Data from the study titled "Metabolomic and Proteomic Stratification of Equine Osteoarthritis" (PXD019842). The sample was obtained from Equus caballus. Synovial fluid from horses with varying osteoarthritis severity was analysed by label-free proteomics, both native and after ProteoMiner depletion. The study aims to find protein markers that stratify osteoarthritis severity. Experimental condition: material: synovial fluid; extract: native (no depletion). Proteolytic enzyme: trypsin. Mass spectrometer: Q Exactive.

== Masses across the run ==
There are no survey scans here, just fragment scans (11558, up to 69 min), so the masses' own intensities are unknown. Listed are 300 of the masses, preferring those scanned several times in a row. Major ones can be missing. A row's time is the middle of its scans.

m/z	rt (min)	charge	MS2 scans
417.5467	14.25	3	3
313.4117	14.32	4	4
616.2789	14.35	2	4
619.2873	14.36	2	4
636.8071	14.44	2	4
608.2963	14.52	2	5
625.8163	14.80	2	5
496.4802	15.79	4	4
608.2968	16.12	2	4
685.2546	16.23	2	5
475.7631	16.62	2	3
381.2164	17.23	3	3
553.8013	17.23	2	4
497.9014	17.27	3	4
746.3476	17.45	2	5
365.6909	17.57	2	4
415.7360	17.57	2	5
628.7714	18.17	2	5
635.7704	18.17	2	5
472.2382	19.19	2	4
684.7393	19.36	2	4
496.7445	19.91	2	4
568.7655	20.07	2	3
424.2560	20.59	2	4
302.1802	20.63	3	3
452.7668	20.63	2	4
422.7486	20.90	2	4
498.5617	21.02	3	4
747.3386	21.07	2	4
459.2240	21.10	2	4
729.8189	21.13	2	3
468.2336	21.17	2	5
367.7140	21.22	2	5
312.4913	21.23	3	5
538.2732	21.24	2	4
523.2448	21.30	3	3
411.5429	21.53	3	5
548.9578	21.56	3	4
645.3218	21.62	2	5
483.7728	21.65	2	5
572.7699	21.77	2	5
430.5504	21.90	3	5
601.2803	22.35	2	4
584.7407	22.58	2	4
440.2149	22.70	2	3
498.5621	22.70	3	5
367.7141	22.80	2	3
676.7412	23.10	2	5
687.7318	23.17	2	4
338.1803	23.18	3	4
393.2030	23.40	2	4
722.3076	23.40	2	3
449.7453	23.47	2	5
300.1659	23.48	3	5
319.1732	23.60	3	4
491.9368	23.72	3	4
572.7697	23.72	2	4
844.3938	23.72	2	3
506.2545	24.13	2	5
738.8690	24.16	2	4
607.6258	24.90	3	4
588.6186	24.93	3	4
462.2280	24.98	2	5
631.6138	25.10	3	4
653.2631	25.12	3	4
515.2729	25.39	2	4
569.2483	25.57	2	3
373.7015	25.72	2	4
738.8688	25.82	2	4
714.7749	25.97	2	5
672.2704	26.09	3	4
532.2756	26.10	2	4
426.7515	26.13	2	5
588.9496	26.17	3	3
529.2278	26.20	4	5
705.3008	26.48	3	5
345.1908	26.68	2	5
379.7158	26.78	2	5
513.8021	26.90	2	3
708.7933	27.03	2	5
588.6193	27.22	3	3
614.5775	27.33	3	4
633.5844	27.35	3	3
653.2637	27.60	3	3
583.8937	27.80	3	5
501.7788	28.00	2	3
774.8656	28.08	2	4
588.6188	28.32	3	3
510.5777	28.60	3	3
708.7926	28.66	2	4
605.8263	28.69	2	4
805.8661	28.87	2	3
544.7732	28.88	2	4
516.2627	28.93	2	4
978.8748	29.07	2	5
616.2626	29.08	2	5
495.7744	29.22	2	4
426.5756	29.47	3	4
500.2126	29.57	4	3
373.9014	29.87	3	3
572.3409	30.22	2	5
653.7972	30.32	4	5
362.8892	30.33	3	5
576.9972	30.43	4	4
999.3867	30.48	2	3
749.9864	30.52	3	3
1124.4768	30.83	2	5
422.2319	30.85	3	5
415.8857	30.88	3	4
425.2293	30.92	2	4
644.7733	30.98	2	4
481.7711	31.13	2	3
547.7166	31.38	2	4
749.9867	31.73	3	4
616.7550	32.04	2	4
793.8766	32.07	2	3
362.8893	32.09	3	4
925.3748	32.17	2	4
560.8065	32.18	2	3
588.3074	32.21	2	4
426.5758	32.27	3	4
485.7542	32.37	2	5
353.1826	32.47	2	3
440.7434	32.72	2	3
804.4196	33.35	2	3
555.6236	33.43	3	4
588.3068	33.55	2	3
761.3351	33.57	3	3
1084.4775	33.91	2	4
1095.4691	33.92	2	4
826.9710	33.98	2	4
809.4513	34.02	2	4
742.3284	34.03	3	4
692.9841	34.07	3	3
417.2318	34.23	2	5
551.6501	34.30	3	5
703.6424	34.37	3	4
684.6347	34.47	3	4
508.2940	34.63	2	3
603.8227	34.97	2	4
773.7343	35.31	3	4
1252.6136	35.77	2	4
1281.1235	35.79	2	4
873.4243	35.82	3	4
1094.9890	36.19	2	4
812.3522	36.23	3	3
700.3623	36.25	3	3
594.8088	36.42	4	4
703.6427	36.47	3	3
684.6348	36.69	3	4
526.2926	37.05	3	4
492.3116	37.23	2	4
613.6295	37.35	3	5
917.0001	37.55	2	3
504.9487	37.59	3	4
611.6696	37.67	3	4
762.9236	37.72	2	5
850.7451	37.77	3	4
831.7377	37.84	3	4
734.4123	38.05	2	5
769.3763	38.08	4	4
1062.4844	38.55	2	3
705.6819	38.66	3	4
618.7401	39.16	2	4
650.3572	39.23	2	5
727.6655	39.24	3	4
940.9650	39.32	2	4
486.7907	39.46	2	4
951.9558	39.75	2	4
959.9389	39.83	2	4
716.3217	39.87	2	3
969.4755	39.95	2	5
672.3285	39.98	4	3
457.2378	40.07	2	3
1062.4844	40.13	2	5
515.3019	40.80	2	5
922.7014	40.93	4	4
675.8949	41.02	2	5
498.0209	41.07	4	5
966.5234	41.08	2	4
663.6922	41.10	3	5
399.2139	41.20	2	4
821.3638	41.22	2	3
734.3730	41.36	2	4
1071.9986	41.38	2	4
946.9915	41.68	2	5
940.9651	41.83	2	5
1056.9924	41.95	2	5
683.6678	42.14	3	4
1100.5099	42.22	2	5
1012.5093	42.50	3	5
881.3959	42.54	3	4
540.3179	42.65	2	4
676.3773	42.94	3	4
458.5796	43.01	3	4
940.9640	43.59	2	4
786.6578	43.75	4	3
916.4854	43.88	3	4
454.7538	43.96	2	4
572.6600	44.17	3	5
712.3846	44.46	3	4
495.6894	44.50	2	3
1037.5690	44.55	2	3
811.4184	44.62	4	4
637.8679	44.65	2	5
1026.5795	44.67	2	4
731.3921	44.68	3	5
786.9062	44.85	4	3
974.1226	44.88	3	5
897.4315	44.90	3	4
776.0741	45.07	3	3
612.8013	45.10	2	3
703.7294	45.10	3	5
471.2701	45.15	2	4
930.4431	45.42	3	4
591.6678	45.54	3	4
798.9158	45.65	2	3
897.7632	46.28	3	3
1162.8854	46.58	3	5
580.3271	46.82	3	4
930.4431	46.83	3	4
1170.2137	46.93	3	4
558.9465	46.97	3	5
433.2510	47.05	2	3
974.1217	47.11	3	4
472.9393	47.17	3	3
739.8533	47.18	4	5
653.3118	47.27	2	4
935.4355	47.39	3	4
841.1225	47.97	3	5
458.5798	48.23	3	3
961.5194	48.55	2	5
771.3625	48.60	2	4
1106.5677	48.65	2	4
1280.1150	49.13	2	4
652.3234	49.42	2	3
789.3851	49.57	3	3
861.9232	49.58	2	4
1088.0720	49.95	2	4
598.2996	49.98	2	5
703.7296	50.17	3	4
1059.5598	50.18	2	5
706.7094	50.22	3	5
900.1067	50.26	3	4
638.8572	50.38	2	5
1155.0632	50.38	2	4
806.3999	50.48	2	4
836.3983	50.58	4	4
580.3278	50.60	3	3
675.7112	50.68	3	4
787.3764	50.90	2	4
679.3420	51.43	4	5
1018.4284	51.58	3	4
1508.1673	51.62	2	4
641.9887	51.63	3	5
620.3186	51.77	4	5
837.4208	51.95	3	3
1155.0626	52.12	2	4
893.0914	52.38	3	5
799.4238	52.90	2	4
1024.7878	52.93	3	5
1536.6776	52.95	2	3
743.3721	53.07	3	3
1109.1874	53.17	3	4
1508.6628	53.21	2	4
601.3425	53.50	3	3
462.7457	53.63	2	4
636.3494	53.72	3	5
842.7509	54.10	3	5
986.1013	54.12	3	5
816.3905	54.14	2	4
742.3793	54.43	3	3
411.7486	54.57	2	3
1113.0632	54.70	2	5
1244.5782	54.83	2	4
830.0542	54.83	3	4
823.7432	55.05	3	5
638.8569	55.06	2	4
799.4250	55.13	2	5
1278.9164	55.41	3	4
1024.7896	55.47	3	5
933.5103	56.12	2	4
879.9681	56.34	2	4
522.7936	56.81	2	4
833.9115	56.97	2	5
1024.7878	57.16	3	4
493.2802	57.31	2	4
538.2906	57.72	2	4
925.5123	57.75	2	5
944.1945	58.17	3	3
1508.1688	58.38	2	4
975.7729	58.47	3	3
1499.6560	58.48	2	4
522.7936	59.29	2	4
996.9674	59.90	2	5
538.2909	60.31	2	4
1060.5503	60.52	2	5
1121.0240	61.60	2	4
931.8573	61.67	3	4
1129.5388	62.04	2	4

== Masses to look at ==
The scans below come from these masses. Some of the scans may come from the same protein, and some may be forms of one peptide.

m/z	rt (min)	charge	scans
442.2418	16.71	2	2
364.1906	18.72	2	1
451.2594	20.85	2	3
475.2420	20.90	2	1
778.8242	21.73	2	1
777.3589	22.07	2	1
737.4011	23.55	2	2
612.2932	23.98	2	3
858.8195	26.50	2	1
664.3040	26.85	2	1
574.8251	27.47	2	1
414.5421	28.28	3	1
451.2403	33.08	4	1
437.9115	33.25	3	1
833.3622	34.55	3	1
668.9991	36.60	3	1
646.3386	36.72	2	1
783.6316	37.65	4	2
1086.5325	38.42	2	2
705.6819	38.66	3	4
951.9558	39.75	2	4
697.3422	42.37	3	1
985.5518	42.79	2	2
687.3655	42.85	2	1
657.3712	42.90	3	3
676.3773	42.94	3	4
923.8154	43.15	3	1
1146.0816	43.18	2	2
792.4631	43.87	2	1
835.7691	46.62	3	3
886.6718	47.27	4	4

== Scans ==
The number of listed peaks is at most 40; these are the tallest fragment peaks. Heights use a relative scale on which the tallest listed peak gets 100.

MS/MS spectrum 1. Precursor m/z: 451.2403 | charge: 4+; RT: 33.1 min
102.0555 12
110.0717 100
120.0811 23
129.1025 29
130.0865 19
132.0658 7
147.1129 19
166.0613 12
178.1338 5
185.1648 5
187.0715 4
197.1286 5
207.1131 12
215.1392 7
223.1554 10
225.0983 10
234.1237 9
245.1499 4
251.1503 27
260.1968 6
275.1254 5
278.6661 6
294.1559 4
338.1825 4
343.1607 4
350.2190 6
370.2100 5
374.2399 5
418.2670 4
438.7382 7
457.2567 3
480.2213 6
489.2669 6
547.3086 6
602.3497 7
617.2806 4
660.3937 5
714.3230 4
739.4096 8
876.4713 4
What each peak is: E immonium at 102.06 | H immonium at 110.07 | F immonium at 120.08 | y1-H2O at 129.10 | y1-NH3 at 130.09 | y1 at 147.11 | a2 at 185.16 | int GE at 187.07 | int LH-CO at 223.16 | int HS at 225.10 | int LH at 251.15 | y2 at 260.20 | int HH at 275.13 | int GVH at 294.16 | int LHS at 338.18 | int LDN at 343.16 | b3 at 350.22 | y6^2+ at 370.21 | y3 at 374.24 | y7^2+ at 438.74 | int HLDN at 480.22 | y4 at 489.27 | y5 at 602.35 | y6 at 739.41 | y7 at 876.47
Candidates, best first:
* VLHSFGEGVHHLDNLK [0.99]
From: Hemoglobin subunit beta (HBB, P02062) (or a close relative)

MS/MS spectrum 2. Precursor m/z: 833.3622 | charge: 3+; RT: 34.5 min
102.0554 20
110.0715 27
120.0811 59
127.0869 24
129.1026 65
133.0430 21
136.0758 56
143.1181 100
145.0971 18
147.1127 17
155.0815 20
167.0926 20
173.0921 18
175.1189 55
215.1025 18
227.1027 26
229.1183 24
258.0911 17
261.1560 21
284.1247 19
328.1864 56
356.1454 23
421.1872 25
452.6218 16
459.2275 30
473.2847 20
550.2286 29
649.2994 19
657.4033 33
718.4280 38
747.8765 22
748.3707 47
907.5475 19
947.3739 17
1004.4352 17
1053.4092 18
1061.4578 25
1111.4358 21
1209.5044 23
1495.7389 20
What each peak is: E immonium at 102.06 | H immonium at 110.07 | F immonium at 120.08 | y1-H2O at 129.10 | C(cam) immonium at 133.04 | Y immonium at 136.08 | a2 at 145.10 | y1 at 147.11 | b2-H2O at 155.08 | b2 at 173.09 | y2 at 261.16 | int GPE at 284.12 | int VLD at 328.19 | int PEE at 356.15 | y3 at 421.19 | y4 at 550.23 | y5 at 649.30 | b8 at 947.37 | y8 at 1004.44 | y9 at 1061.46 | b10 at 1209.50
Candidates, best first:
* ATFGC[Carbamidomethyl]H[Carbamidomethyl]DTYVLDGPEEVEC[Carbamidomethyl]NK [0.55]
* ATFGC[Carbamidomethyl]HD[Carbamidomethyl]TYVLDGPEEVEC[Carbamidomethyl]NK [0.10]
From: Beta-2-glycoprotein 1 (APOH, F6Z041), if the peptide is right

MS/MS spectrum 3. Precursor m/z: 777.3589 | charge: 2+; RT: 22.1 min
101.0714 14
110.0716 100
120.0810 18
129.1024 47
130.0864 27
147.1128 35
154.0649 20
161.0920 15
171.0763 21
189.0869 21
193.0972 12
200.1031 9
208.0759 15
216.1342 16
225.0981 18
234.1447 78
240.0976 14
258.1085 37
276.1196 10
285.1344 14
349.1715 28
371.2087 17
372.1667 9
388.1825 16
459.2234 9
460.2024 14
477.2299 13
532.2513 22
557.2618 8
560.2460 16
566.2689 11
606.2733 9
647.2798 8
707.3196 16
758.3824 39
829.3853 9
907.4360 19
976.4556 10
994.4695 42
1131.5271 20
What each peak is: Q immonium at 101.07 | H immonium at 110.07 | F immonium at 120.08 | y1-H2O at 129.10 | y1-NH3 at 130.09 | y1 at 147.11 | a2 at 161.09 | b2-H2O at 171.08 | b2 at 189.09 | y2-H2O at 216.13 | int HS at 225.10 | y2 at 234.14 | b3-H2O at 258.11 | b3 at 276.12 | int FH at 285.13 | y3 at 349.17 | int SFH at 372.17 | y4-H2O at 459.22 | y4-NH3 at 460.20 | y4 at 477.23 | a5 at 532.25 | y10-H2O^2+ at 557.26 | b5 at 560.25 | y10^2+ at 566.27 | y5 at 606.27 | b6 at 647.28 | y6 at 707.32 | b8-H2O at 829.39 | y8 at 907.44 | y9-H2O at 976.46 | y9 at 994.47 | y10 at 1131.53
Candidates, best first:
* TSSFHSSLTEQDSK [0.99]
From: Ig-like domain-containing protein (A0A3Q2LJM7)

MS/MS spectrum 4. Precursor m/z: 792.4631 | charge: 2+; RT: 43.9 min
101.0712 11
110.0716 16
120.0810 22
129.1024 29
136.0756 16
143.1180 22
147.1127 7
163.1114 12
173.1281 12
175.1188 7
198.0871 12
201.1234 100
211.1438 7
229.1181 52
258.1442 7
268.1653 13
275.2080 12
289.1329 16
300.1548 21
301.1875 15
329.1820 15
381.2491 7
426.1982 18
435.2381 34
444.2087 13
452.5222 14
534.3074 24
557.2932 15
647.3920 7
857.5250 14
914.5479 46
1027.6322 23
What each peak is: y1-H2O at 129.10 | y1 at 147.11 | a2 at 201.12 | int PL at 211.14 | b2 at 229.12 | int SGL at 258.14 | int IGP at 268.17 | y2 at 275.21 | int C[Carbamidomethyl]K at 289.13 | b3 at 300.15 | int IASG at 329.18 | int LIGP at 381.25 | b5-H2O at 426.20 | y3 at 435.24 | b5 at 444.21 | y4 at 534.31 | b6 at 557.29 | y5 at 647.39 | y7 at 857.53 | y8 at 914.55 | y9 at 1027.63
Candidates, best first:
* DIASGLIGPLIVC[Carbamidomethyl]KK [0.99]
From: Ceruloplasmin (CP, F6PQ46)

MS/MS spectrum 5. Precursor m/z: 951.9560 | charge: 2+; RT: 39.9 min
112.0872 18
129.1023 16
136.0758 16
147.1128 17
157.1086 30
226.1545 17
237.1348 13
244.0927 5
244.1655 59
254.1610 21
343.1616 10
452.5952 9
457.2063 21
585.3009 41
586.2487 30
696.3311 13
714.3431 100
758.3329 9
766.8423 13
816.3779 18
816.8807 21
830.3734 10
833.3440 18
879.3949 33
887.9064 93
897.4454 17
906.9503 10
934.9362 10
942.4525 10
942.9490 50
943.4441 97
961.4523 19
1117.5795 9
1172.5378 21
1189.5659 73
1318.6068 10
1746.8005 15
What each peak is: no ion series assigned
Candidates, best first: no peptide assigned

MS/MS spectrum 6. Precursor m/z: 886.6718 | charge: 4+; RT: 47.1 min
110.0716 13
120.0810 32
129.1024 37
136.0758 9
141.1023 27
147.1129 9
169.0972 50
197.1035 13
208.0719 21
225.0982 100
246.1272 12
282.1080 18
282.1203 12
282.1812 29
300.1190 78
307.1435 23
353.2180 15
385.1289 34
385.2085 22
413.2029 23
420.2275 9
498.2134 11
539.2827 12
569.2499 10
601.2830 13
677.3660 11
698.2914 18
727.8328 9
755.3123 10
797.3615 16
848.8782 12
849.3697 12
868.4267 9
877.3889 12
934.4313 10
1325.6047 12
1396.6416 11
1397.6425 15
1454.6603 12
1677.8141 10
What each peak is: H immonium at 110.07 | F immonium at 120.08 | y1-H2O at 129.10 | int PA-CO at 141.10 | y1 at 147.11 | int PA at 169.10 | a2 at 197.10 | b2 at 225.10 | int PSD-H2O at 282.11 | int LPA at 282.18 | int PSD at 300.12 | y2 at 307.14 | int PALA at 353.22 | b3 at 385.13 | int DLPS at 413.20 | y3 at 420.23 | b4 at 498.21 | int PALAAD at 539.28 | b5 at 569.25 | y5 at 677.37 | b6 at 698.29 | b12^2+ at 727.83 | b7 at 797.36 | b15^2+ at 877.39 | y11 at 1325.60 | y12 at 1396.64 | y12 iso1 at 1397.64 | b12 at 1454.66 | y15 at 1677.81
Candidates, best first:
* SHC[Carbamidomethyl]IAEVK[Carbamidomethyl]EDDLPSDLPALAADFAEDKEIC[Carbamidomethyl]K [0.25]
* SHC[Carbamidomethyl]IAEVKE[Carbamidomethyl]DDLPSDLPALAADFAEDKEIC[Carbamidomethyl]K [0.20]
* SHC[Carbamidomethyl]IAEVKED[Carbamidomethyl]DLPSDLPALAADFAEDKEIC[Carbamidomethyl]K [0.15]
* SHC[Carbamidomethyl]IAEVKEDD[Carbamidomethyl]LPSDLPALAADFAEDKEIC[Carbamidomethyl]K [0.15]
From: Albumin (ALB, P35747), if the peptide is right

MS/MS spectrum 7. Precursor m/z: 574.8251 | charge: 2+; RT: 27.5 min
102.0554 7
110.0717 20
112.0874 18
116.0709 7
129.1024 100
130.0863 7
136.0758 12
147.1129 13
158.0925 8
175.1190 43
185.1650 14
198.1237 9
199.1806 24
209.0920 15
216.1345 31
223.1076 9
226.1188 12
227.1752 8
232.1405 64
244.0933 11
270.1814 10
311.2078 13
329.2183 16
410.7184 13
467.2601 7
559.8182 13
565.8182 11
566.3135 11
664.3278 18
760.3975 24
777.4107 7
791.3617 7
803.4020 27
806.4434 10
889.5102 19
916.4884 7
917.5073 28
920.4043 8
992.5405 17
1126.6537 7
What each peak is: R-NH3 immonium at 112.09 | y1-NH3 at 158.09 | y1 at 175.12 | b2-H2O at 198.12 | b2 at 216.13 | y2 at 232.14 | int GIV at 270.18 | b3-H2O at 311.21 | b3 at 329.22 | y8^2+ at 410.72 | y9^2+ at 467.26 | parent-H2O^2+ at 565.82 | parent-NH3^2+ at 566.31 | y8-NH3 at 803.40 | a9 at 889.51 | y9-NH3 at 916.49 | b9 at 917.51
Candidates, best first:
* SKLPGIVAEGR plus a sodium ion in place of a proton (+21.982 Da), site not determined [0.40]
From: Antithrombin-III (SERPINC1, A0A9L0S3J2), if the peptide is right

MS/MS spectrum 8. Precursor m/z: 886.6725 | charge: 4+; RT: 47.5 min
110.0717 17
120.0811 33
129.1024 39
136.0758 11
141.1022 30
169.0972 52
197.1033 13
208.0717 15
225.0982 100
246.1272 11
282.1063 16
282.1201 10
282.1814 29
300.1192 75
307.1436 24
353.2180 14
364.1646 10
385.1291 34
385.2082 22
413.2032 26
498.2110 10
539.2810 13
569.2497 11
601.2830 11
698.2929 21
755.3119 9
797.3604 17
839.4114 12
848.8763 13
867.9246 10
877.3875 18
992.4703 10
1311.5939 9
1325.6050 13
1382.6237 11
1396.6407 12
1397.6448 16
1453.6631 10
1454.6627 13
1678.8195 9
What each peak is: no ion series assigned
Candidates, best first: unidentified

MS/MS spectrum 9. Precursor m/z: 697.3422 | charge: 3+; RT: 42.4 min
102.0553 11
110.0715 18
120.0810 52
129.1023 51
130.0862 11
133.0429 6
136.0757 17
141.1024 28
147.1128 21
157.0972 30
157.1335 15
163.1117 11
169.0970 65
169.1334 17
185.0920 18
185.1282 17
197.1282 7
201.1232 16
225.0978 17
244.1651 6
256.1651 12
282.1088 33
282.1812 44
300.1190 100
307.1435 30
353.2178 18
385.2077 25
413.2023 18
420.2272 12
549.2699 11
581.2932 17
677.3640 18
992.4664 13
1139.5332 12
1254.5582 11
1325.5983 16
What each peak is: E immonium at 102.06 | F immonium at 120.08 | y1-H2O at 129.10 | y1-NH3 at 130.09 | C(cam) immonium at 133.04 | int PA-CO at 141.10 | y1 at 147.11 | a2 at 157.10 | int AL-CO at 157.13 | int PA at 169.10 | b2 at 185.09 | int AL at 185.13 | int ALA at 256.17 | b3-H2O at 282.11 | int LPA at 282.18 | b3 at 300.12 | y2 at 307.14 | int PALA at 353.22 | a4 at 385.21 | b4 at 413.20 | y3 at 420.23 | y4 at 549.27 | b6 at 581.29 | y5 at 677.36 | y8 at 992.47 | y9 at 1139.53 | y10 at 1254.56 | y11 at 1325.60
Candidates, best first:
* PSDLPALAADFAEDKEIC[Carbamidomethyl]K [0.99]
From: Albumin (ALB, P35747)

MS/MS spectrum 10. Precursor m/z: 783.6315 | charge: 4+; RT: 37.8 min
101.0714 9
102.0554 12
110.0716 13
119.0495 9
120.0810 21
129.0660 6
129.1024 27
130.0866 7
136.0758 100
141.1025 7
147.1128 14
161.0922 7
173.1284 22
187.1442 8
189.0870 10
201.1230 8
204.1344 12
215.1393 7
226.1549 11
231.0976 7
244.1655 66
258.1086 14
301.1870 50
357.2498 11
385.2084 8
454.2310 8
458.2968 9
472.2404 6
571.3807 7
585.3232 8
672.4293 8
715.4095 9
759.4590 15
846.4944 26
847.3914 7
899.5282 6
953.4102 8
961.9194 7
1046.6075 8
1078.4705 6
What each peak is: Q immonium at 101.07 | E immonium at 102.06 | H immonium at 110.07 | F immonium at 120.08 | y1-H2O at 129.10 | y1-NH3 at 130.09 | Y immonium at 136.08 | y1 at 147.11 | a2 at 161.09 | int SL-CO at 173.13 | int LT-CO at 187.14 | b2 at 189.09 | int SL at 201.12 | int LT at 215.14 | y2-H2O at 226.15 | int TE at 231.10 | y2 at 244.17 | b3-H2O at 258.11 | y3 at 357.25 | y4 at 458.30 | int LTEQ at 472.24 | y5 at 571.38 | y6 at 672.43 | y7 at 759.46 | y8 at 846.49 | b8 at 847.39 | b17-NH3^2+ at 953.41 | b17^2+ at 961.92 | y10 at 1046.61
Candidates, best first:
* TSSFHSSLTEQDSK[Carbamidomethyl]DNTYSLSSTLTLPK [0.10]
* TSSFHSSLTE[Carbamidomethyl]QDSKDNTYSLSSTLTLPK [0.10]
* TSSFHSSLTEQD[Carbamidomethyl]SKDNTYSLSSTLTLPK [0.05]
* TSSFHSSLTEQDSKD[Carbamidomethyl]NTYSLSSTLTLPK [0.05]
From: Ig-like domain-containing protein (A0A3Q2LJM7), if the peptide is right

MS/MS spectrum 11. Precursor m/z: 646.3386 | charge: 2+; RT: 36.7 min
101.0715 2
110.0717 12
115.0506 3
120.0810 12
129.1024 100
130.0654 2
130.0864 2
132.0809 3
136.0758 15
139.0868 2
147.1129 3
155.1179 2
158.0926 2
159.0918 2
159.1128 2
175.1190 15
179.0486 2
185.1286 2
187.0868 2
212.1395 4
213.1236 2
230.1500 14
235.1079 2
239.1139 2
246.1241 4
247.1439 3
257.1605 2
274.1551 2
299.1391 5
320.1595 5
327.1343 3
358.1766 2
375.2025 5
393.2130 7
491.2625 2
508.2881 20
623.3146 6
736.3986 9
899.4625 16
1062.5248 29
What each peak is: F immonium at 120.08 | Y immonium at 136.08 | y1-NH3 at 158.09 | y1 at 175.12 | b2-H2O at 212.14 | b2-NH3 at 213.12 | b2 at 230.15 | int FS at 235.11 | y2-NH3 at 257.16 | int YY-CO at 299.14 | int YY at 327.13 | b3-H2O at 375.20 | b3 at 393.21 | y4-NH3 at 491.26 | y4 at 508.29 | y5 at 623.31 | y6 at 736.40 | y7 at 899.46 | y8 at 1062.52
Candidates, best first:
* TKYYLDFSVR [0.99]
From: Histidine-rich glycoprotein (hrg, A0A915VF08)

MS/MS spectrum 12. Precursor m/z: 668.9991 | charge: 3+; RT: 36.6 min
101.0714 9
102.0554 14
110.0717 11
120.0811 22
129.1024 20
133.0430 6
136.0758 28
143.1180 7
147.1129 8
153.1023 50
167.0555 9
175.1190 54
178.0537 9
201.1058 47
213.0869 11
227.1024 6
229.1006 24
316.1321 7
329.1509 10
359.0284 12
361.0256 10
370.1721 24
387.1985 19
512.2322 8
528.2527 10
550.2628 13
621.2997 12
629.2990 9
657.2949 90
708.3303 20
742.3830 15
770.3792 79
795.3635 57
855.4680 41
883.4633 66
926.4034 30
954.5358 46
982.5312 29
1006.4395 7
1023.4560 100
What each peak is: Q immonium at 101.07 | E immonium at 102.06 | Y immonium at 136.08 | y1 at 175.12 | int PM-CO at 201.11 | int PD at 213.09 | int PM at 229.10 | int PMS at 316.13 | b5^2+ at 329.15 | y3-NH3 at 370.17 | y3 at 387.20 | y9^2+ at 512.23 | b4 at 528.25 | y4 at 550.26 | y5 at 621.30 | a5 at 629.30 | b5 at 657.29 | y6 at 708.33 | a6 at 742.38 | b6 at 770.38 | y7 at 795.36 | a7 at 855.47 | b7 at 883.46 | y8 at 926.40 | a8 at 954.54 | b8 at 982.53 | y9 at 1023.46
Candidates, best first:
* [Carbamidomethyl]-RGEQELLVPMSSAYPDR [0.55]
* RGE[Carbamidomethyl]QELLVPMSSAYPDR [0.10]
From: Alpha-1-B glycoprotein (A1BG, F6VJR6), if the peptide is right

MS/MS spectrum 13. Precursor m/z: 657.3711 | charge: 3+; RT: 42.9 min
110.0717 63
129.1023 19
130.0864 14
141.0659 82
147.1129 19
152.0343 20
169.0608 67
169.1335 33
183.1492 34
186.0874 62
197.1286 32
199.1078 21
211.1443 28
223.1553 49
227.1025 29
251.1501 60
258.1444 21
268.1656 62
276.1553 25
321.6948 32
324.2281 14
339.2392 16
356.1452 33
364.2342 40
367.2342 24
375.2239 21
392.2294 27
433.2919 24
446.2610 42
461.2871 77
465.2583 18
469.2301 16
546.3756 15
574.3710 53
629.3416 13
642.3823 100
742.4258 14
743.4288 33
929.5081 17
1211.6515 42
What each peak is: H immonium at 110.07 | y1-H2O at 129.10 | y1-NH3 at 130.09 | y1 at 147.11 | b2-NH3 at 169.06 | int PV-CO at 169.13 | int PI-CO at 183.15 | b2 at 186.09 | int PV at 197.13 | int TP at 199.11 | int PI at 211.14 | int LH-CO at 223.16 | int PE at 227.10 | int LH at 251.15 | y2-H2O at 258.14 | int PVA at 268.17 | y2 at 276.16 | y6^2+ at 321.69 | int PIL at 324.23 | int PEE at 356.15 | int ILH at 364.23 | int PVAV at 367.23 | y3 at 375.22 | y4 at 446.26 | int PILH at 461.29 | int IPEE at 469.23 | int PILHI at 574.37 | b6-NH3 at 629.34 | y6 at 642.38 | b7-NH3 at 742.43 | y7 at 743.43 | y11 at 1211.65
Candidates, best first:
* ANPILHIPEELTPVAVEK [0.90]
From: Carboxylic ester hydrolase (LOC100050685, A0A9L0SFT5)

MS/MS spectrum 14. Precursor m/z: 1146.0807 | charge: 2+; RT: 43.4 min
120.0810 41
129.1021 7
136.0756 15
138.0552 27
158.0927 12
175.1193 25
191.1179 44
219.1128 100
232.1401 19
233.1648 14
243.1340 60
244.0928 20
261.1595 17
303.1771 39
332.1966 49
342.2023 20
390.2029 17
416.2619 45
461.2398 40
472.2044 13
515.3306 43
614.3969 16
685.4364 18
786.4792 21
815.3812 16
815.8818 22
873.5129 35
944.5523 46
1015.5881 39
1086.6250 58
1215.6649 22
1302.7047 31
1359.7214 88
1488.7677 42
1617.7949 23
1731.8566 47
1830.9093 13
What each peak is: F immonium at 120.08 | y1-NH3 at 158.09 | y1 at 175.12 | a2 at 191.12 | b2 at 219.11 | y2 at 232.14 | int FL-CO at 233.16 | int LE at 243.13 | int NE at 244.09 | int FL at 261.16 | y3 at 303.18 | b3 at 332.20 | int LEV at 342.20 | int FLE at 390.20 | y4 at 416.26 | b4 at 461.24 | int EVNE at 472.20 | y5 at 515.33 | y6 at 614.40 | y7 at 685.44 | y8 at 786.48 | y9 at 873.51 | y10 at 944.55 | y11 at 1015.59 | y12 at 1086.63 | y13 at 1215.66 | y14 at 1302.70 | y15 at 1359.72 | y16 at 1488.77 | y17 at 1617.79 | y18 at 1731.86 | y19 at 1830.91
Candidates, best first:
* AFLEVNEEGSEAAASTAVVIAGR [0.99]
From: Antithrombin-III (SERPINC1, A0A9L0S3J2)

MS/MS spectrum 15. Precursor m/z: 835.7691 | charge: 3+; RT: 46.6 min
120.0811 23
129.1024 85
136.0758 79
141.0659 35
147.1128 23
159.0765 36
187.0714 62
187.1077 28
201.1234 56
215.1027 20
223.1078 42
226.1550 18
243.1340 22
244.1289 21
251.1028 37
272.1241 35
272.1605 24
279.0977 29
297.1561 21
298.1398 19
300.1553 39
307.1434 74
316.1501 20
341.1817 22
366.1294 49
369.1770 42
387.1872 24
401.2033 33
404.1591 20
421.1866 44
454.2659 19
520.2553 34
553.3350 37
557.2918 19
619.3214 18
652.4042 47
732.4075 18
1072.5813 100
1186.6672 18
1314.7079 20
What each peak is: y1-H2O at 129.10 | Y immonium at 136.08 | y1 at 147.11 | a2 at 159.08 | b2 at 187.07 | int VS at 187.11 | int LS at 201.12 | int DV at 215.10 | int SY-CO at 223.11 | int PK at 226.16 | int LE at 243.13 | int KD at 244.13 | int SY at 251.10 | int DVG at 272.12 | a3 at 272.16 | int YD at 279.10 | int DLS-H2O at 298.14 | b3 at 300.16 | y2 at 307.14 | int DLS at 316.15 | int PKD at 341.18 | int SYD at 366.13 | b4-H2O at 369.18 | b4 at 387.19 | int SALE at 401.20 | y3-NH3 at 404.16 | y3 at 421.19 | int IPKD at 454.27 | y4 at 520.26 | int PKDIV at 553.34 | y5 at 619.32 | int PKDIVV at 652.40 | y6 at 732.41 | y9 at 1072.58 | y11 at 1314.71
Candidates, best first:
* ADLSYDVGVSALEIPKDIVVNC[Carbamidomethyl]K [0.99]
From: Histidine-rich glycoprotein (hrg, A0A915VF08)

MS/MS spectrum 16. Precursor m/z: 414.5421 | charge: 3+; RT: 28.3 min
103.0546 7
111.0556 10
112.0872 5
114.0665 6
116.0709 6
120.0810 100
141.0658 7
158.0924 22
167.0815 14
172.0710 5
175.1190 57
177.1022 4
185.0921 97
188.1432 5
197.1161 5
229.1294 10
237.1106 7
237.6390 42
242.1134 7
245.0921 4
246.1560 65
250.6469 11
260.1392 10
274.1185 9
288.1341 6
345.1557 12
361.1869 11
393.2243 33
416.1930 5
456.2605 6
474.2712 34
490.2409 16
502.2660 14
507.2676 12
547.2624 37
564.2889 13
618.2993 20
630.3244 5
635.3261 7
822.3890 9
What each peak is: R-NH3 immonium at 112.09 | F immonium at 120.08 | y1-NH3 at 158.09 | int GN at 172.07 | y1 at 175.12 | y3^2+ at 197.12 | y2-NH3 at 229.13 | y2 at 246.16 | y3 at 393.22 | y4-NH3 at 490.24 | y4 at 507.27 | y5-NH3 at 547.26 | y5 at 564.29 | y6-NH3 at 618.30 | y6 at 635.33 | y8-NH3 at 822.39
Candidates, best first:
* [Carbamidomethyl]-ITMGFAGNFAR [0.75]
From: Carboxylic ester hydrolase (LOC100050685, A0A9L0SFT5), if the peptide is right

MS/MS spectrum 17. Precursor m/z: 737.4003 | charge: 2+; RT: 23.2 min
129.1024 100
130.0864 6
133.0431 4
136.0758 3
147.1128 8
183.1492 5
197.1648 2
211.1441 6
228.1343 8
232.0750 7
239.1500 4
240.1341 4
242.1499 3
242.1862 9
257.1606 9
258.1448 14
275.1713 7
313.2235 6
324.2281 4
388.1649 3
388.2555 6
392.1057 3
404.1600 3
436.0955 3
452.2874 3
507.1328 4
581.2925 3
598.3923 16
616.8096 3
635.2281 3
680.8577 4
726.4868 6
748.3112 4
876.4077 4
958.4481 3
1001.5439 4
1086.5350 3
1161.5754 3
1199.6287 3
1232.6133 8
What each peak is: y1-H2O at 129.10 | y1-NH3 at 130.09 | C(cam) immonium at 133.04 | y1 at 147.11 | b2 at 242.19 | y2-H2O at 257.16 | y2-NH3 at 258.14 | y2 at 275.17 | b3 at 313.22 | int PLL at 324.23 | y3 at 388.26 | int AC[Carbamidomethyl]C[Carbamidomethyl] at 392.11 | int C[Carbamidomethyl]DK at 404.16 | int C[Carbamidomethyl]C[Carbamidomethyl]D at 436.10 | int PLLQ at 452.29 | int AC[Carbamidomethyl]C[Carbamidomethyl]D at 507.13 | y9^2+ at 581.29 | y5 at 598.39 | y10^2+ at 616.81 | y11^2+ at 680.86 | y6 at 726.49 | b6 at 748.31 | b7 at 876.41 | y8 at 1001.54 | b9 at 1086.54 | y9 at 1161.58 | b10 at 1199.63 | y10 at 1232.61
Candidates, best first:
* LKAC[Carbamidomethyl]C[Carbamidomethyl]DKPLLQK [0.99]
From: Albumin (ALB, P35747)

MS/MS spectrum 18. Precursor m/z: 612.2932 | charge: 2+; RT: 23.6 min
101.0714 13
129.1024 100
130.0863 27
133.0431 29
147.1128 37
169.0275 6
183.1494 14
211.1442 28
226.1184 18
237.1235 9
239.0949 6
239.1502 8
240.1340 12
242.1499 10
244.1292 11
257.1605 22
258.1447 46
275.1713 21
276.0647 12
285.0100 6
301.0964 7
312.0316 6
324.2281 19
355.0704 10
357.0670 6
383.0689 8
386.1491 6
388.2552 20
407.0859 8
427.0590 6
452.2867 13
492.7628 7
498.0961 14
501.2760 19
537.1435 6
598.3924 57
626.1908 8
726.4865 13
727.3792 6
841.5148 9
Relative to scan 17, the neutral mass is about 250.21 Da lighter. The peaks in common include scan 17's y1, y2, y3, y5 and y6. Moved by the same mass: scan 17's b6 to 498.10 (b4 here), b7 to 626.19 (b5 here).
What each peak is: Q immonium at 101.07 | y1-H2O at 129.10 | y1-NH3 at 130.09 | C(cam) immonium at 133.04 | y1 at 147.11 | int PL-CO at 183.15 | int PL at 211.14 | int LQ at 242.15 | int DK at 244.13 | y2-H2O at 257.16 | y2-NH3 at 258.14 | y2 at 275.17 | int C[Carbamidomethyl]D at 276.06 | int C[Trioxidation]C[Carbamidomethyl] at 312.03 | int PLL at 324.23 | a3 at 355.07 | b3 at 383.07 | y3 at 388.26 | int C[Trioxidation]C[Carbamidomethyl]D at 427.06 | int PLLQ at 452.29 | y8-NH3^2+ at 492.76 | b4 at 498.10 | y8^2+ at 501.28 | y5 at 598.39 | b5 at 626.19 | y6 at 726.49 | y7 at 841.51
Candidates, best first:
* AC[Trioxidation]C[Carbamidomethyl]DKPLLQK [0.90]
From: Albumin (ALB, P35747)

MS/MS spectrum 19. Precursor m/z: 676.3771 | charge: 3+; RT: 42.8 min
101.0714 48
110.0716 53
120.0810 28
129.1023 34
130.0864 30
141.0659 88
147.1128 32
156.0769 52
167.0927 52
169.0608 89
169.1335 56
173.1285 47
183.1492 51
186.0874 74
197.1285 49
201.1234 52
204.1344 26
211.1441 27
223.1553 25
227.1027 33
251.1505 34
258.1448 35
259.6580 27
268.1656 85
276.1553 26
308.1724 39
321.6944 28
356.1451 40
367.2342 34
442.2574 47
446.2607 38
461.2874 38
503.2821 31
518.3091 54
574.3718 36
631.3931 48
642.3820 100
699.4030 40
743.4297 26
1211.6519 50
What each peak is: no ion series assigned
Candidates, best first: none found

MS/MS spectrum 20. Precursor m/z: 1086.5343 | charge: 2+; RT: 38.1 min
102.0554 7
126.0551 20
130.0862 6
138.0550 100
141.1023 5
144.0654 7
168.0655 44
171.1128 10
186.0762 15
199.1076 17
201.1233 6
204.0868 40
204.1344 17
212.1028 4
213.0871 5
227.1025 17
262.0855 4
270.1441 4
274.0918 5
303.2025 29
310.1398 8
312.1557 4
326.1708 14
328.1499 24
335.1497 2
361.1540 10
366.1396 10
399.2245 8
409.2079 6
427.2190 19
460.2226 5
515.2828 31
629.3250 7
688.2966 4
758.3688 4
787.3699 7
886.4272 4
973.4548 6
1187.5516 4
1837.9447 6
What each peak is: no ion series assigned
Candidates, best first: unidentified

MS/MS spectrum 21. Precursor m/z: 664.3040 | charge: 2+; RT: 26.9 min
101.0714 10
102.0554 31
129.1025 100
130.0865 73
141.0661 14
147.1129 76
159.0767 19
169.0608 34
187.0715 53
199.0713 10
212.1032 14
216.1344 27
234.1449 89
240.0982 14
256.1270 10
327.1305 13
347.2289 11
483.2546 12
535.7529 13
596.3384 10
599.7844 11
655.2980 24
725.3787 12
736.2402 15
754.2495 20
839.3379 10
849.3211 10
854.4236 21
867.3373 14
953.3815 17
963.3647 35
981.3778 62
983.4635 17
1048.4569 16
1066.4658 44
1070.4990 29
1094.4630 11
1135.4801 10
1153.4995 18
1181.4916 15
What each peak is: a1 at 102.06 | y1-H2O at 129.10 | y1-NH3 at 130.09 | y1 at 147.11 | a2 at 159.08 | b2-H2O at 169.06 | b2 at 187.07 | y2-H2O at 216.13 | y2 at 234.14 | b3-H2O at 240.10 | b4-H2O at 327.13 | y3 at 347.23 | y9^2+ at 535.75 | y11^2+ at 599.78 | parent-H2O^2+ at 655.30 | y6 at 725.38 | b7-H2O at 736.24 | b7 at 754.25 | a8 at 839.34 | b8-H2O at 849.32 | y7 at 854.42 | b8 at 867.34 | a9 at 953.38 | b9-H2O at 963.36 | b9 at 981.38 | y8 at 983.46 | a10 at 1066.47 | y9 at 1070.50 | b10 at 1094.46 | a11 at 1153.50 | b11 at 1181.49
Candidates, best first:
* EGASEEEINLSK with a sodium ion in place of a proton (+21.982 Da); the site is not settled [0.90]
From: Carboxylic ester hydrolase (LOC100050685, A0A9L0SFT5)

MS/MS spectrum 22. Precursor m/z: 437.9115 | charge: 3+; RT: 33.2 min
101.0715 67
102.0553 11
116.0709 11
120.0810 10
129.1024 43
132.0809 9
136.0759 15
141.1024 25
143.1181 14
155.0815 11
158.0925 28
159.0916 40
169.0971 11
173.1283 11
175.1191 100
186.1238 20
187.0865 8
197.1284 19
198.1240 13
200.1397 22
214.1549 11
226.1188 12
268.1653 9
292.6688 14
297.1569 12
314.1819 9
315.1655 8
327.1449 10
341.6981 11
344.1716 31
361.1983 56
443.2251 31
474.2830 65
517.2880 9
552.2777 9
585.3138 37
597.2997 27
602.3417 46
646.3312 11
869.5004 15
What each peak is: a1 at 101.07 | E immonium at 102.06 | int PG at 155.08 | a2 at 158.09 | W immonium at 159.09 | y1 at 175.12 | int GK at 186.12 | int PGL at 268.17 | b3-NH3 at 297.16 | b3 at 314.18 | int GKE at 315.17 | y2-NH3 at 344.17 | y2 at 361.20 | b4 at 443.23 | y3 at 474.28 | y4-NH3 at 585.31 | b6 at 597.30 | y4 at 602.34 | y7 at 869.50
Candidates, best first:
* [Carbamidomethyl]-AGKEPGLQIWR [0.65]
* AGK[Carbamidomethyl]EPGLQIWR [0.05]
From: Gelsolin (GSN, Q28372), if the peptide is right

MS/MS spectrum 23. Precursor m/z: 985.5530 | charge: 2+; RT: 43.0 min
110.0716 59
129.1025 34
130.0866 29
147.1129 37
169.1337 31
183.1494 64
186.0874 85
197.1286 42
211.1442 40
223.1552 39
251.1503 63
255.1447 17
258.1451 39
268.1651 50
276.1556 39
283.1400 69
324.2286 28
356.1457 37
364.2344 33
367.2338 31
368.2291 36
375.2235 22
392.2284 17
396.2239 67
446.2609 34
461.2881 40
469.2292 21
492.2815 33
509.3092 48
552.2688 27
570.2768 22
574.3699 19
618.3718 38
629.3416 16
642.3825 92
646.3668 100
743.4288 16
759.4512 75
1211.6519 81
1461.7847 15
The same neutral mass as scan 13, in a different charge state and at about the same time. The peaks in common include that scan's b2, y1, y2, y3, y4, y6, y7 and y11.
What each peak is: H immonium at 110.07 | y1-H2O at 129.10 | y1-NH3 at 130.09 | y1 at 147.11 | int PV-CO at 169.13 | int PI-CO at 183.15 | b2 at 186.09 | int PV at 197.13 | int PI at 211.14 | int LH-CO at 223.16 | int LH at 251.15 | a3 at 255.14 | y2-H2O at 258.15 | int PVA at 268.17 | y2 at 276.16 | b3 at 283.14 | int PIL at 324.23 | int PEE at 356.15 | int ILH at 364.23 | int PVAV at 367.23 | a4 at 368.23 | y3 at 375.22 | b4 at 396.22 | y4 at 446.26 | int PILH at 461.29 | int IPEE at 469.23 | b5-NH3 at 492.28 | b5 at 509.31 | int PEELT at 570.28 | int PILHI at 574.37 | a6 at 618.37 | b6-NH3 at 629.34 | y6 at 642.38 | b6 at 646.37 | y7 at 743.43 | b7 at 759.45 | y11 at 1211.65 | y13 at 1461.78
Candidates, best first:
* ANPILHIPEELTPVAVEK [0.99]
From: Carboxylic ester hydrolase (LOC100050685, A0A9L0SFT5)

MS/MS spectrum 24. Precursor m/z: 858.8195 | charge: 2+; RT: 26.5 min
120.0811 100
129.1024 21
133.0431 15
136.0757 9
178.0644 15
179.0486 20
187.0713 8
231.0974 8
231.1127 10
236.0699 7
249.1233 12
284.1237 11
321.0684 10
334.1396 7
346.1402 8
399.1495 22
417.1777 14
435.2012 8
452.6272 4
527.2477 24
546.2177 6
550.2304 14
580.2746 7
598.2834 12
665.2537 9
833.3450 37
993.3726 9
What each peak is: F immonium at 120.08 | C(cam) immonium at 133.04 | y1 at 179.05 | b2 at 187.07 | int TE at 231.10 | int FT-H2O at 231.11 | y2 at 236.07 | int FT at 249.12 | int PAD at 284.12 | int C[Carbamidomethyl]C[Carbamidomethyl] at 321.07 | b3 at 334.14 | int PADD at 399.15 | y8^2+ at 417.18 | y4 at 435.20 | int PADDK at 527.25 | b5-H2O at 546.22 | y5 at 550.23 | int PADDKA at 598.28 | y6 at 665.25 | y8 at 833.35 | y9 at 993.37
Candidates, best first:
* ADFTEC[Carbamidomethyl]C[Carbamidomethyl]PADDKAGC[Carbamidomethyl] [0.99]
From: a variant or close relative of Albumin (ALB, P35747)

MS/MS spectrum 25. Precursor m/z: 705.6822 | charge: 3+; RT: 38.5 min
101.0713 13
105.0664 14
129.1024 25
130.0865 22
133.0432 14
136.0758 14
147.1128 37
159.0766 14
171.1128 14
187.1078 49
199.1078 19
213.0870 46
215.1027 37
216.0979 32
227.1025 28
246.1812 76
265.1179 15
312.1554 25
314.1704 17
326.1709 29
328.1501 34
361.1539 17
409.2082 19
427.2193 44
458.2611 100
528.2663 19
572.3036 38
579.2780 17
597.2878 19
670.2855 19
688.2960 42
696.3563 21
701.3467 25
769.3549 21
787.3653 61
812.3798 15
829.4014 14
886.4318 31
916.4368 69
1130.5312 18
What each peak is: Q immonium at 101.07 | y1-H2O at 129.10 | y1-NH3 at 130.09 | C(cam) immonium at 133.04 | y1 at 147.11 | a2 at 171.11 | int VS at 187.11 | b2 at 199.11 | int PD at 213.09 | int VD at 215.10 | int SQ at 216.10 | int PE at 227.10 | y2 at 246.18 | int PDV at 312.16 | int VVD at 314.17 | int PEV at 326.17 | b3 at 328.15 | int VTC[Carbamidomethyl] at 361.15 | b4-H2O at 409.21 | b4 at 427.22 | y4 at 458.26 | b5 at 528.27 | y5 at 572.30 | b6-H2O at 670.29 | b6 at 688.30 | y6 at 701.35 | b7-H2O at 769.35 | b7 at 787.37 | y7-NH3 at 812.38 | y7 at 829.40 | b8 at 886.43 | y8 at 916.44 | y10 at 1130.53
Candidates, best first:
* TPEVTC[Carbamidomethyl]VVVDVSQENPDVK [0.99]
From: Immunoglobulin heavy constant mu (IGHM, A0A3Q2I9S7)

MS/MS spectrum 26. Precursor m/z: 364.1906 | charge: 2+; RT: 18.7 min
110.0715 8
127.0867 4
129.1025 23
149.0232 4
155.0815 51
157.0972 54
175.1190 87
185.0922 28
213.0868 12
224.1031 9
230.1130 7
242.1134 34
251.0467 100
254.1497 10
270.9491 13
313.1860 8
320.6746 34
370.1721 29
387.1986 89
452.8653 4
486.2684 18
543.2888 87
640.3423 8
What each peak is: a2 at 157.10 | y1 at 175.12 | b2 at 185.09 | int PD at 213.09 | b3-H2O at 224.10 | b3 at 242.11 | int GVP at 254.15 | y3-NH3 at 370.17 | y3 at 387.20 | y4 at 486.27 | y5 at 543.29
Candidates, best first:
* PSGVPDR [0.80]
* SPGVPDR [0.15]
From: a variant or close relative of Immmunoglobulin lambda light chain variable region (IGL, A0A0A1E981), if the peptide is right

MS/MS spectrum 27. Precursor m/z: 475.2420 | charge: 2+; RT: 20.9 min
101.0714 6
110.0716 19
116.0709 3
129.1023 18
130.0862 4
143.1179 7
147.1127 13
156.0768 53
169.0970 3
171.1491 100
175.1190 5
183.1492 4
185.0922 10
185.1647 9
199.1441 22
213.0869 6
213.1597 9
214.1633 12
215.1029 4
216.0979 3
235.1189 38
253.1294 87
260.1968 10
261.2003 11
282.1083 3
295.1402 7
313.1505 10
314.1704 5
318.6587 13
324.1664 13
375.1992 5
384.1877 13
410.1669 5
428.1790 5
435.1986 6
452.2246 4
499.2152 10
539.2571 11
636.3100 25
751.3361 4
What each peak is: Q immonium at 101.07 | H immonium at 110.07 | y1 at 156.08 | int AP at 169.10 | a2 at 171.15 | int PS at 185.09 | b2 at 199.14 | int DP at 213.09 | int VD at 215.10 | int SQ at 216.10 | y2-H2O at 235.12 | y2 at 253.13 | int PSQ-H2O at 295.14 | int PSQ at 313.15 | b3 at 314.17 | y6^2+ at 318.66 | y3 at 324.17 | int PSQA at 384.19 | int DPSQ at 428.18 | y4-NH3 at 435.20 | y4 at 452.22 | y5 at 539.26 | y6 at 636.31 | y7 at 751.34
Candidates, best first:
* VVDPSQAPH [0.99]
From: Serpin family A member 3 (SERPINA3, F6ZLR1)

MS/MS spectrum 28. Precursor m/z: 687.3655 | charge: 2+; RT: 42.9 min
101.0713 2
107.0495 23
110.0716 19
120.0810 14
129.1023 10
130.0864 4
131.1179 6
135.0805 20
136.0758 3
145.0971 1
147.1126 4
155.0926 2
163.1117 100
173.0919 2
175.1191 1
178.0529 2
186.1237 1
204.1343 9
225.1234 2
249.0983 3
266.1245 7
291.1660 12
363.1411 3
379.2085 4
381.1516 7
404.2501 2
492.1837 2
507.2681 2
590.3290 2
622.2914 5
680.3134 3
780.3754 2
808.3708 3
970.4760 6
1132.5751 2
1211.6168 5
What each peak is: no ion series assigned
Candidates, best first: not identified

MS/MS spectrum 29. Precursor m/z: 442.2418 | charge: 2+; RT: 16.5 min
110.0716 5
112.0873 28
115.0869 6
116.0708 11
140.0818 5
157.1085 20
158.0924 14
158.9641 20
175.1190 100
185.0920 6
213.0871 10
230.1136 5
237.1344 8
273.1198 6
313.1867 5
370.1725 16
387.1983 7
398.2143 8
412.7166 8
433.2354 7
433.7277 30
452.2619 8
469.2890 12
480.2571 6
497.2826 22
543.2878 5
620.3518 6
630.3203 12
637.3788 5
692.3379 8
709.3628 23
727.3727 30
What each peak is: R-NH3 immonium at 112.09 | y1-H2O at 157.11 | y1-NH3 at 158.09 | y1 at 175.12 | int PS at 185.09 | int PD at 213.09 | b2-NH3 at 237.13 | y2-NH3 at 273.12 | y3-NH3 at 370.17 | y3 at 387.20 | b4 at 398.21 | parent-H2O^2+ at 433.24 | parent-NH3^2+ at 433.73 | a5 at 469.29 | b5-NH3 at 480.26 | b5 at 497.28 | y5 at 543.29 | y6 at 630.32 | b7-NH3 at 692.34 | b7 at 709.36 | y7 at 727.37
Candidates, best first:
* RPSGVPDR [0.99]
From: a variant or close relative of Immmunoglobulin lambda light chain variable region (IGL, A0A0A1E981)

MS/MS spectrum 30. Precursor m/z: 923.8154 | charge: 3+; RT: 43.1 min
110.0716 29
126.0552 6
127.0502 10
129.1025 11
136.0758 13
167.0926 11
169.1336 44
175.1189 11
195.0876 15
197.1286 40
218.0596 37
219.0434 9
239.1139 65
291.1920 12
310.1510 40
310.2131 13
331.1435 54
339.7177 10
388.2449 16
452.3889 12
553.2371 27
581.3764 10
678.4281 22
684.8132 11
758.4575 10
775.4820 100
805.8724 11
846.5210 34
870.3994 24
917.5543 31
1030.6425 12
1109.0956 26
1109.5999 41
What each peak is: H immonium at 110.07 | int PV-CO at 169.13 | y1 at 175.12 | int PV at 197.13 | b2 at 239.11 | y5^2+ at 291.19 | b3 at 310.15 | int PVL at 310.21 | y6^2+ at 339.72 | y7^2+ at 388.24 | b6 at 553.24 | y5 at 581.38 | y6 at 678.43 | y7-NH3 at 758.46 | y7 at 775.48 | b17^2+ at 805.87 | y8 at 846.52 | b18^2+ at 870.40 | y9 at 917.55 | y10 at 1030.64 | y22^2+ at 1109.10 | y22^2+ iso1 at 1109.60
Candidates, best first:
* THAAGDPSGPSAPVTIEELAAPPPPVLR, carrying a sodium ion in place of a proton (+21.982 Da) at an undetermined site [0.40]
From: Alpha-1-B glycoprotein (A1BG, F6VJR6), if the peptide is right

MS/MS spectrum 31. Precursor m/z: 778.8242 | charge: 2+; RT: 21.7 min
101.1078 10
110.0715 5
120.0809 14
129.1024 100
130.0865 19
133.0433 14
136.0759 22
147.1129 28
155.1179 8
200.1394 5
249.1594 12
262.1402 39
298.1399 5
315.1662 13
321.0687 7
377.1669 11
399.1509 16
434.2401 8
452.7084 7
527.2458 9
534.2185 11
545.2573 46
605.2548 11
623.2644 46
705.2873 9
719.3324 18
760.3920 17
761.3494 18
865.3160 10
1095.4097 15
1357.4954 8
What each peak is: a1 at 101.11 | F immonium at 120.08 | y1-H2O at 129.10 | y1-NH3 at 130.09 | C(cam) immonium at 133.04 | y1 at 147.11 | b2 at 200.14 | y2 at 262.14 | b3-NH3 at 298.14 | b3 at 315.17 | int C[Carbamidomethyl]C[Carbamidomethyl] at 321.07 | y3 at 377.17 | int PADD at 399.15 | y5-H2O at 527.25 | y5 at 545.26 | y6 at 705.29 | y7 at 865.32 | y9 at 1095.41 | y11 at 1357.50
Candidates, best first:
* KADFTEC[Carbamidomethyl]C[Carbamidomethyl]PADDK [0.99]
From: Albumin (ALB, P35747)

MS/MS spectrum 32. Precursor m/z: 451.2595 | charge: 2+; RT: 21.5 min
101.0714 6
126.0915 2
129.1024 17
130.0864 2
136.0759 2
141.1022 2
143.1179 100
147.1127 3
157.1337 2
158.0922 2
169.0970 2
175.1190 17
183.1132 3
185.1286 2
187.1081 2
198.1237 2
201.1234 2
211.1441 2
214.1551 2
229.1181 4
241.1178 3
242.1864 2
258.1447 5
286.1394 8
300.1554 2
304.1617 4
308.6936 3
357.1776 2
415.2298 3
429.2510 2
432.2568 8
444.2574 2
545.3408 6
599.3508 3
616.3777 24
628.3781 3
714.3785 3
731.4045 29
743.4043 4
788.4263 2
What each peak is: a1 at 143.12 | int AL-CO at 157.13 | y1-NH3 at 158.09 | y1 at 175.12 | int AL at 185.13 | int LK at 242.19 | a2 at 258.14 | b2 at 286.14 | int DAL at 300.16 | y2 at 304.16 | y5^2+ at 308.69 | b3 at 357.18 | y3-NH3 at 415.23 | y3 at 432.26 | y4 at 545.34 | y5-NH3 at 599.35 | y5 at 616.38 | y6-NH3 at 714.38 | y6 at 731.40
Candidates, best first:
* [Carbamidomethyl]-LDALKER [0.75]
From: Albumin (ALB, P35747), if the peptide is right

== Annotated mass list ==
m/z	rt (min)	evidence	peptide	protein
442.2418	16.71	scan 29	RPSGVPDR	a variant or close relative of IGL
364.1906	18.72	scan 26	PSGVPDR (uncertain)	a variant or close relative of IGL, if the peptide is right
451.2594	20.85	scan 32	[Carbamidomethyl]-LDALKER (uncertain)	ALB, if the peptide is right
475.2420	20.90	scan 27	VVDPSQAPH	SERPINA3
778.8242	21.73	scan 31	KADFTEC[Carbamidomethyl]C[Carbamidomethyl]PADDK	ALB
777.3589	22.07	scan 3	TSSFHSSLTEQDSK	Ig-like domain-containing protein (A0A3Q2LJM7)
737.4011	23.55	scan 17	LKAC[Carbamidomethyl]C[Carbamidomethyl]DKPLLQK	ALB
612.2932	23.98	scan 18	AC[Trioxidation]C[Carbamidomethyl]DKPLLQK	ALB
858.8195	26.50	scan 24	ADFTEC[Carbamidomethyl]C[Carbamidomethyl]PADDKAGC[Carbamidomethyl]	a variant or close relative of ALB
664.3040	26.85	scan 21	EGASEEEINLSK with a sodium ion in place of a proton (+21.982 Da); the site is not settled	Carboxylic ester hydrolase (A0A9L0SFT5)
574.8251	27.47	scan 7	SKLPGIVAEGR and a sodium ion in place of a proton (+21.982 Da), position not fixed by the fragments (only a guess)	SERPINC1, if the peptide is right
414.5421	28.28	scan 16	[Carbamidomethyl]-ITMGFAGNFAR (uncertain)	Carboxylic ester hydrolase (A0A9L0SFT5), if the peptide is right
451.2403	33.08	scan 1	VLHSFGEGVHHLDNLK	HBB (or a close relative)
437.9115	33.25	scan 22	[Carbamidomethyl]-AGKEPGLQIWR (uncertain)	GSN, if the peptide is right
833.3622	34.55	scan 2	ATFGC[Carbamidomethyl]H[Carbamidomethyl]DTYVLDGPEEVEC[Carbamidomethyl]NK (uncertain)	APOH, if the peptide is right
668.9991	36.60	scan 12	[Carbamidomethyl]-RGEQELLVPMSSAYPDR (uncertain)	A1BG, if the peptide is right
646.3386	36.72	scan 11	TKYYLDFSVR	hrg
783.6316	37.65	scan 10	TSSFHSSLTEQDSK[Carbamidomethyl]DNTYSLSSTLTLPK (only a guess)	Ig-like domain-containing protein (A0A3Q2LJM7), if the peptide is right
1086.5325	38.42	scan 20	unlabelled	-
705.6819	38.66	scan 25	TPEVTC[Carbamidomethyl]VVVDVSQENPDVK	IGHM
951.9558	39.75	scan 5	unlabelled	-
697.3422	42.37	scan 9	PSDLPALAADFAEDKEIC[Carbamidomethyl]K	ALB
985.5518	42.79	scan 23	ANPILHIPEELTPVAVEK	Carboxylic ester hydrolase (A0A9L0SFT5)
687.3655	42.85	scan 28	unlabelled	-
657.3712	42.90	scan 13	ANPILHIPEELTPVAVEK	Carboxylic ester hydrolase (A0A9L0SFT5)
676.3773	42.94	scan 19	unlabelled	-
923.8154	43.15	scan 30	THAAGDPSGPSAPVTIEELAAPPPPVLR with a sodium ion in place of a proton (+21.982 Da); the site is not settled (only a guess)	A1BG, if the peptide is right
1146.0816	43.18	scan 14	AFLEVNEEGSEAAASTAVVIAGR	SERPINC1
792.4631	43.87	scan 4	DIASGLIGPLIVC[Carbamidomethyl]KK	Ceruloplasmin (F6PQ46)
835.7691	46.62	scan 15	ADLSYDVGVSALEIPKDIVVNC[Carbamidomethyl]K	hrg
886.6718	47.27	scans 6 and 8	SHC[Carbamidomethyl]IAEVK[Carbamidomethyl]EDDLPSDLPALAADFAEDKEIC[Carbamidomethyl]K (only a guess)	ALB, if the peptide is right

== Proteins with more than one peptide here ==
- Scans 9, 17, 18, 24 and 31: 5 peptides of Albumin (ALB, P35747) or of its close relatives. Scans 6 and 32 may belong here too.
- Scans 11 and 15: 2 peptides of Histidine-rich glycoprotein (hrg, A0A915VF08). These scans cover residues 195-204 and 223-245 of its 509 residues.
- Scans 13, 21 and 23: 2 peptides of Carboxylic ester hydrolase (LOC100050685, A0A9L0SFT5). These scans cover residues 371-388 and 469-480 of its 550 residues. Scan 16 may belong here too.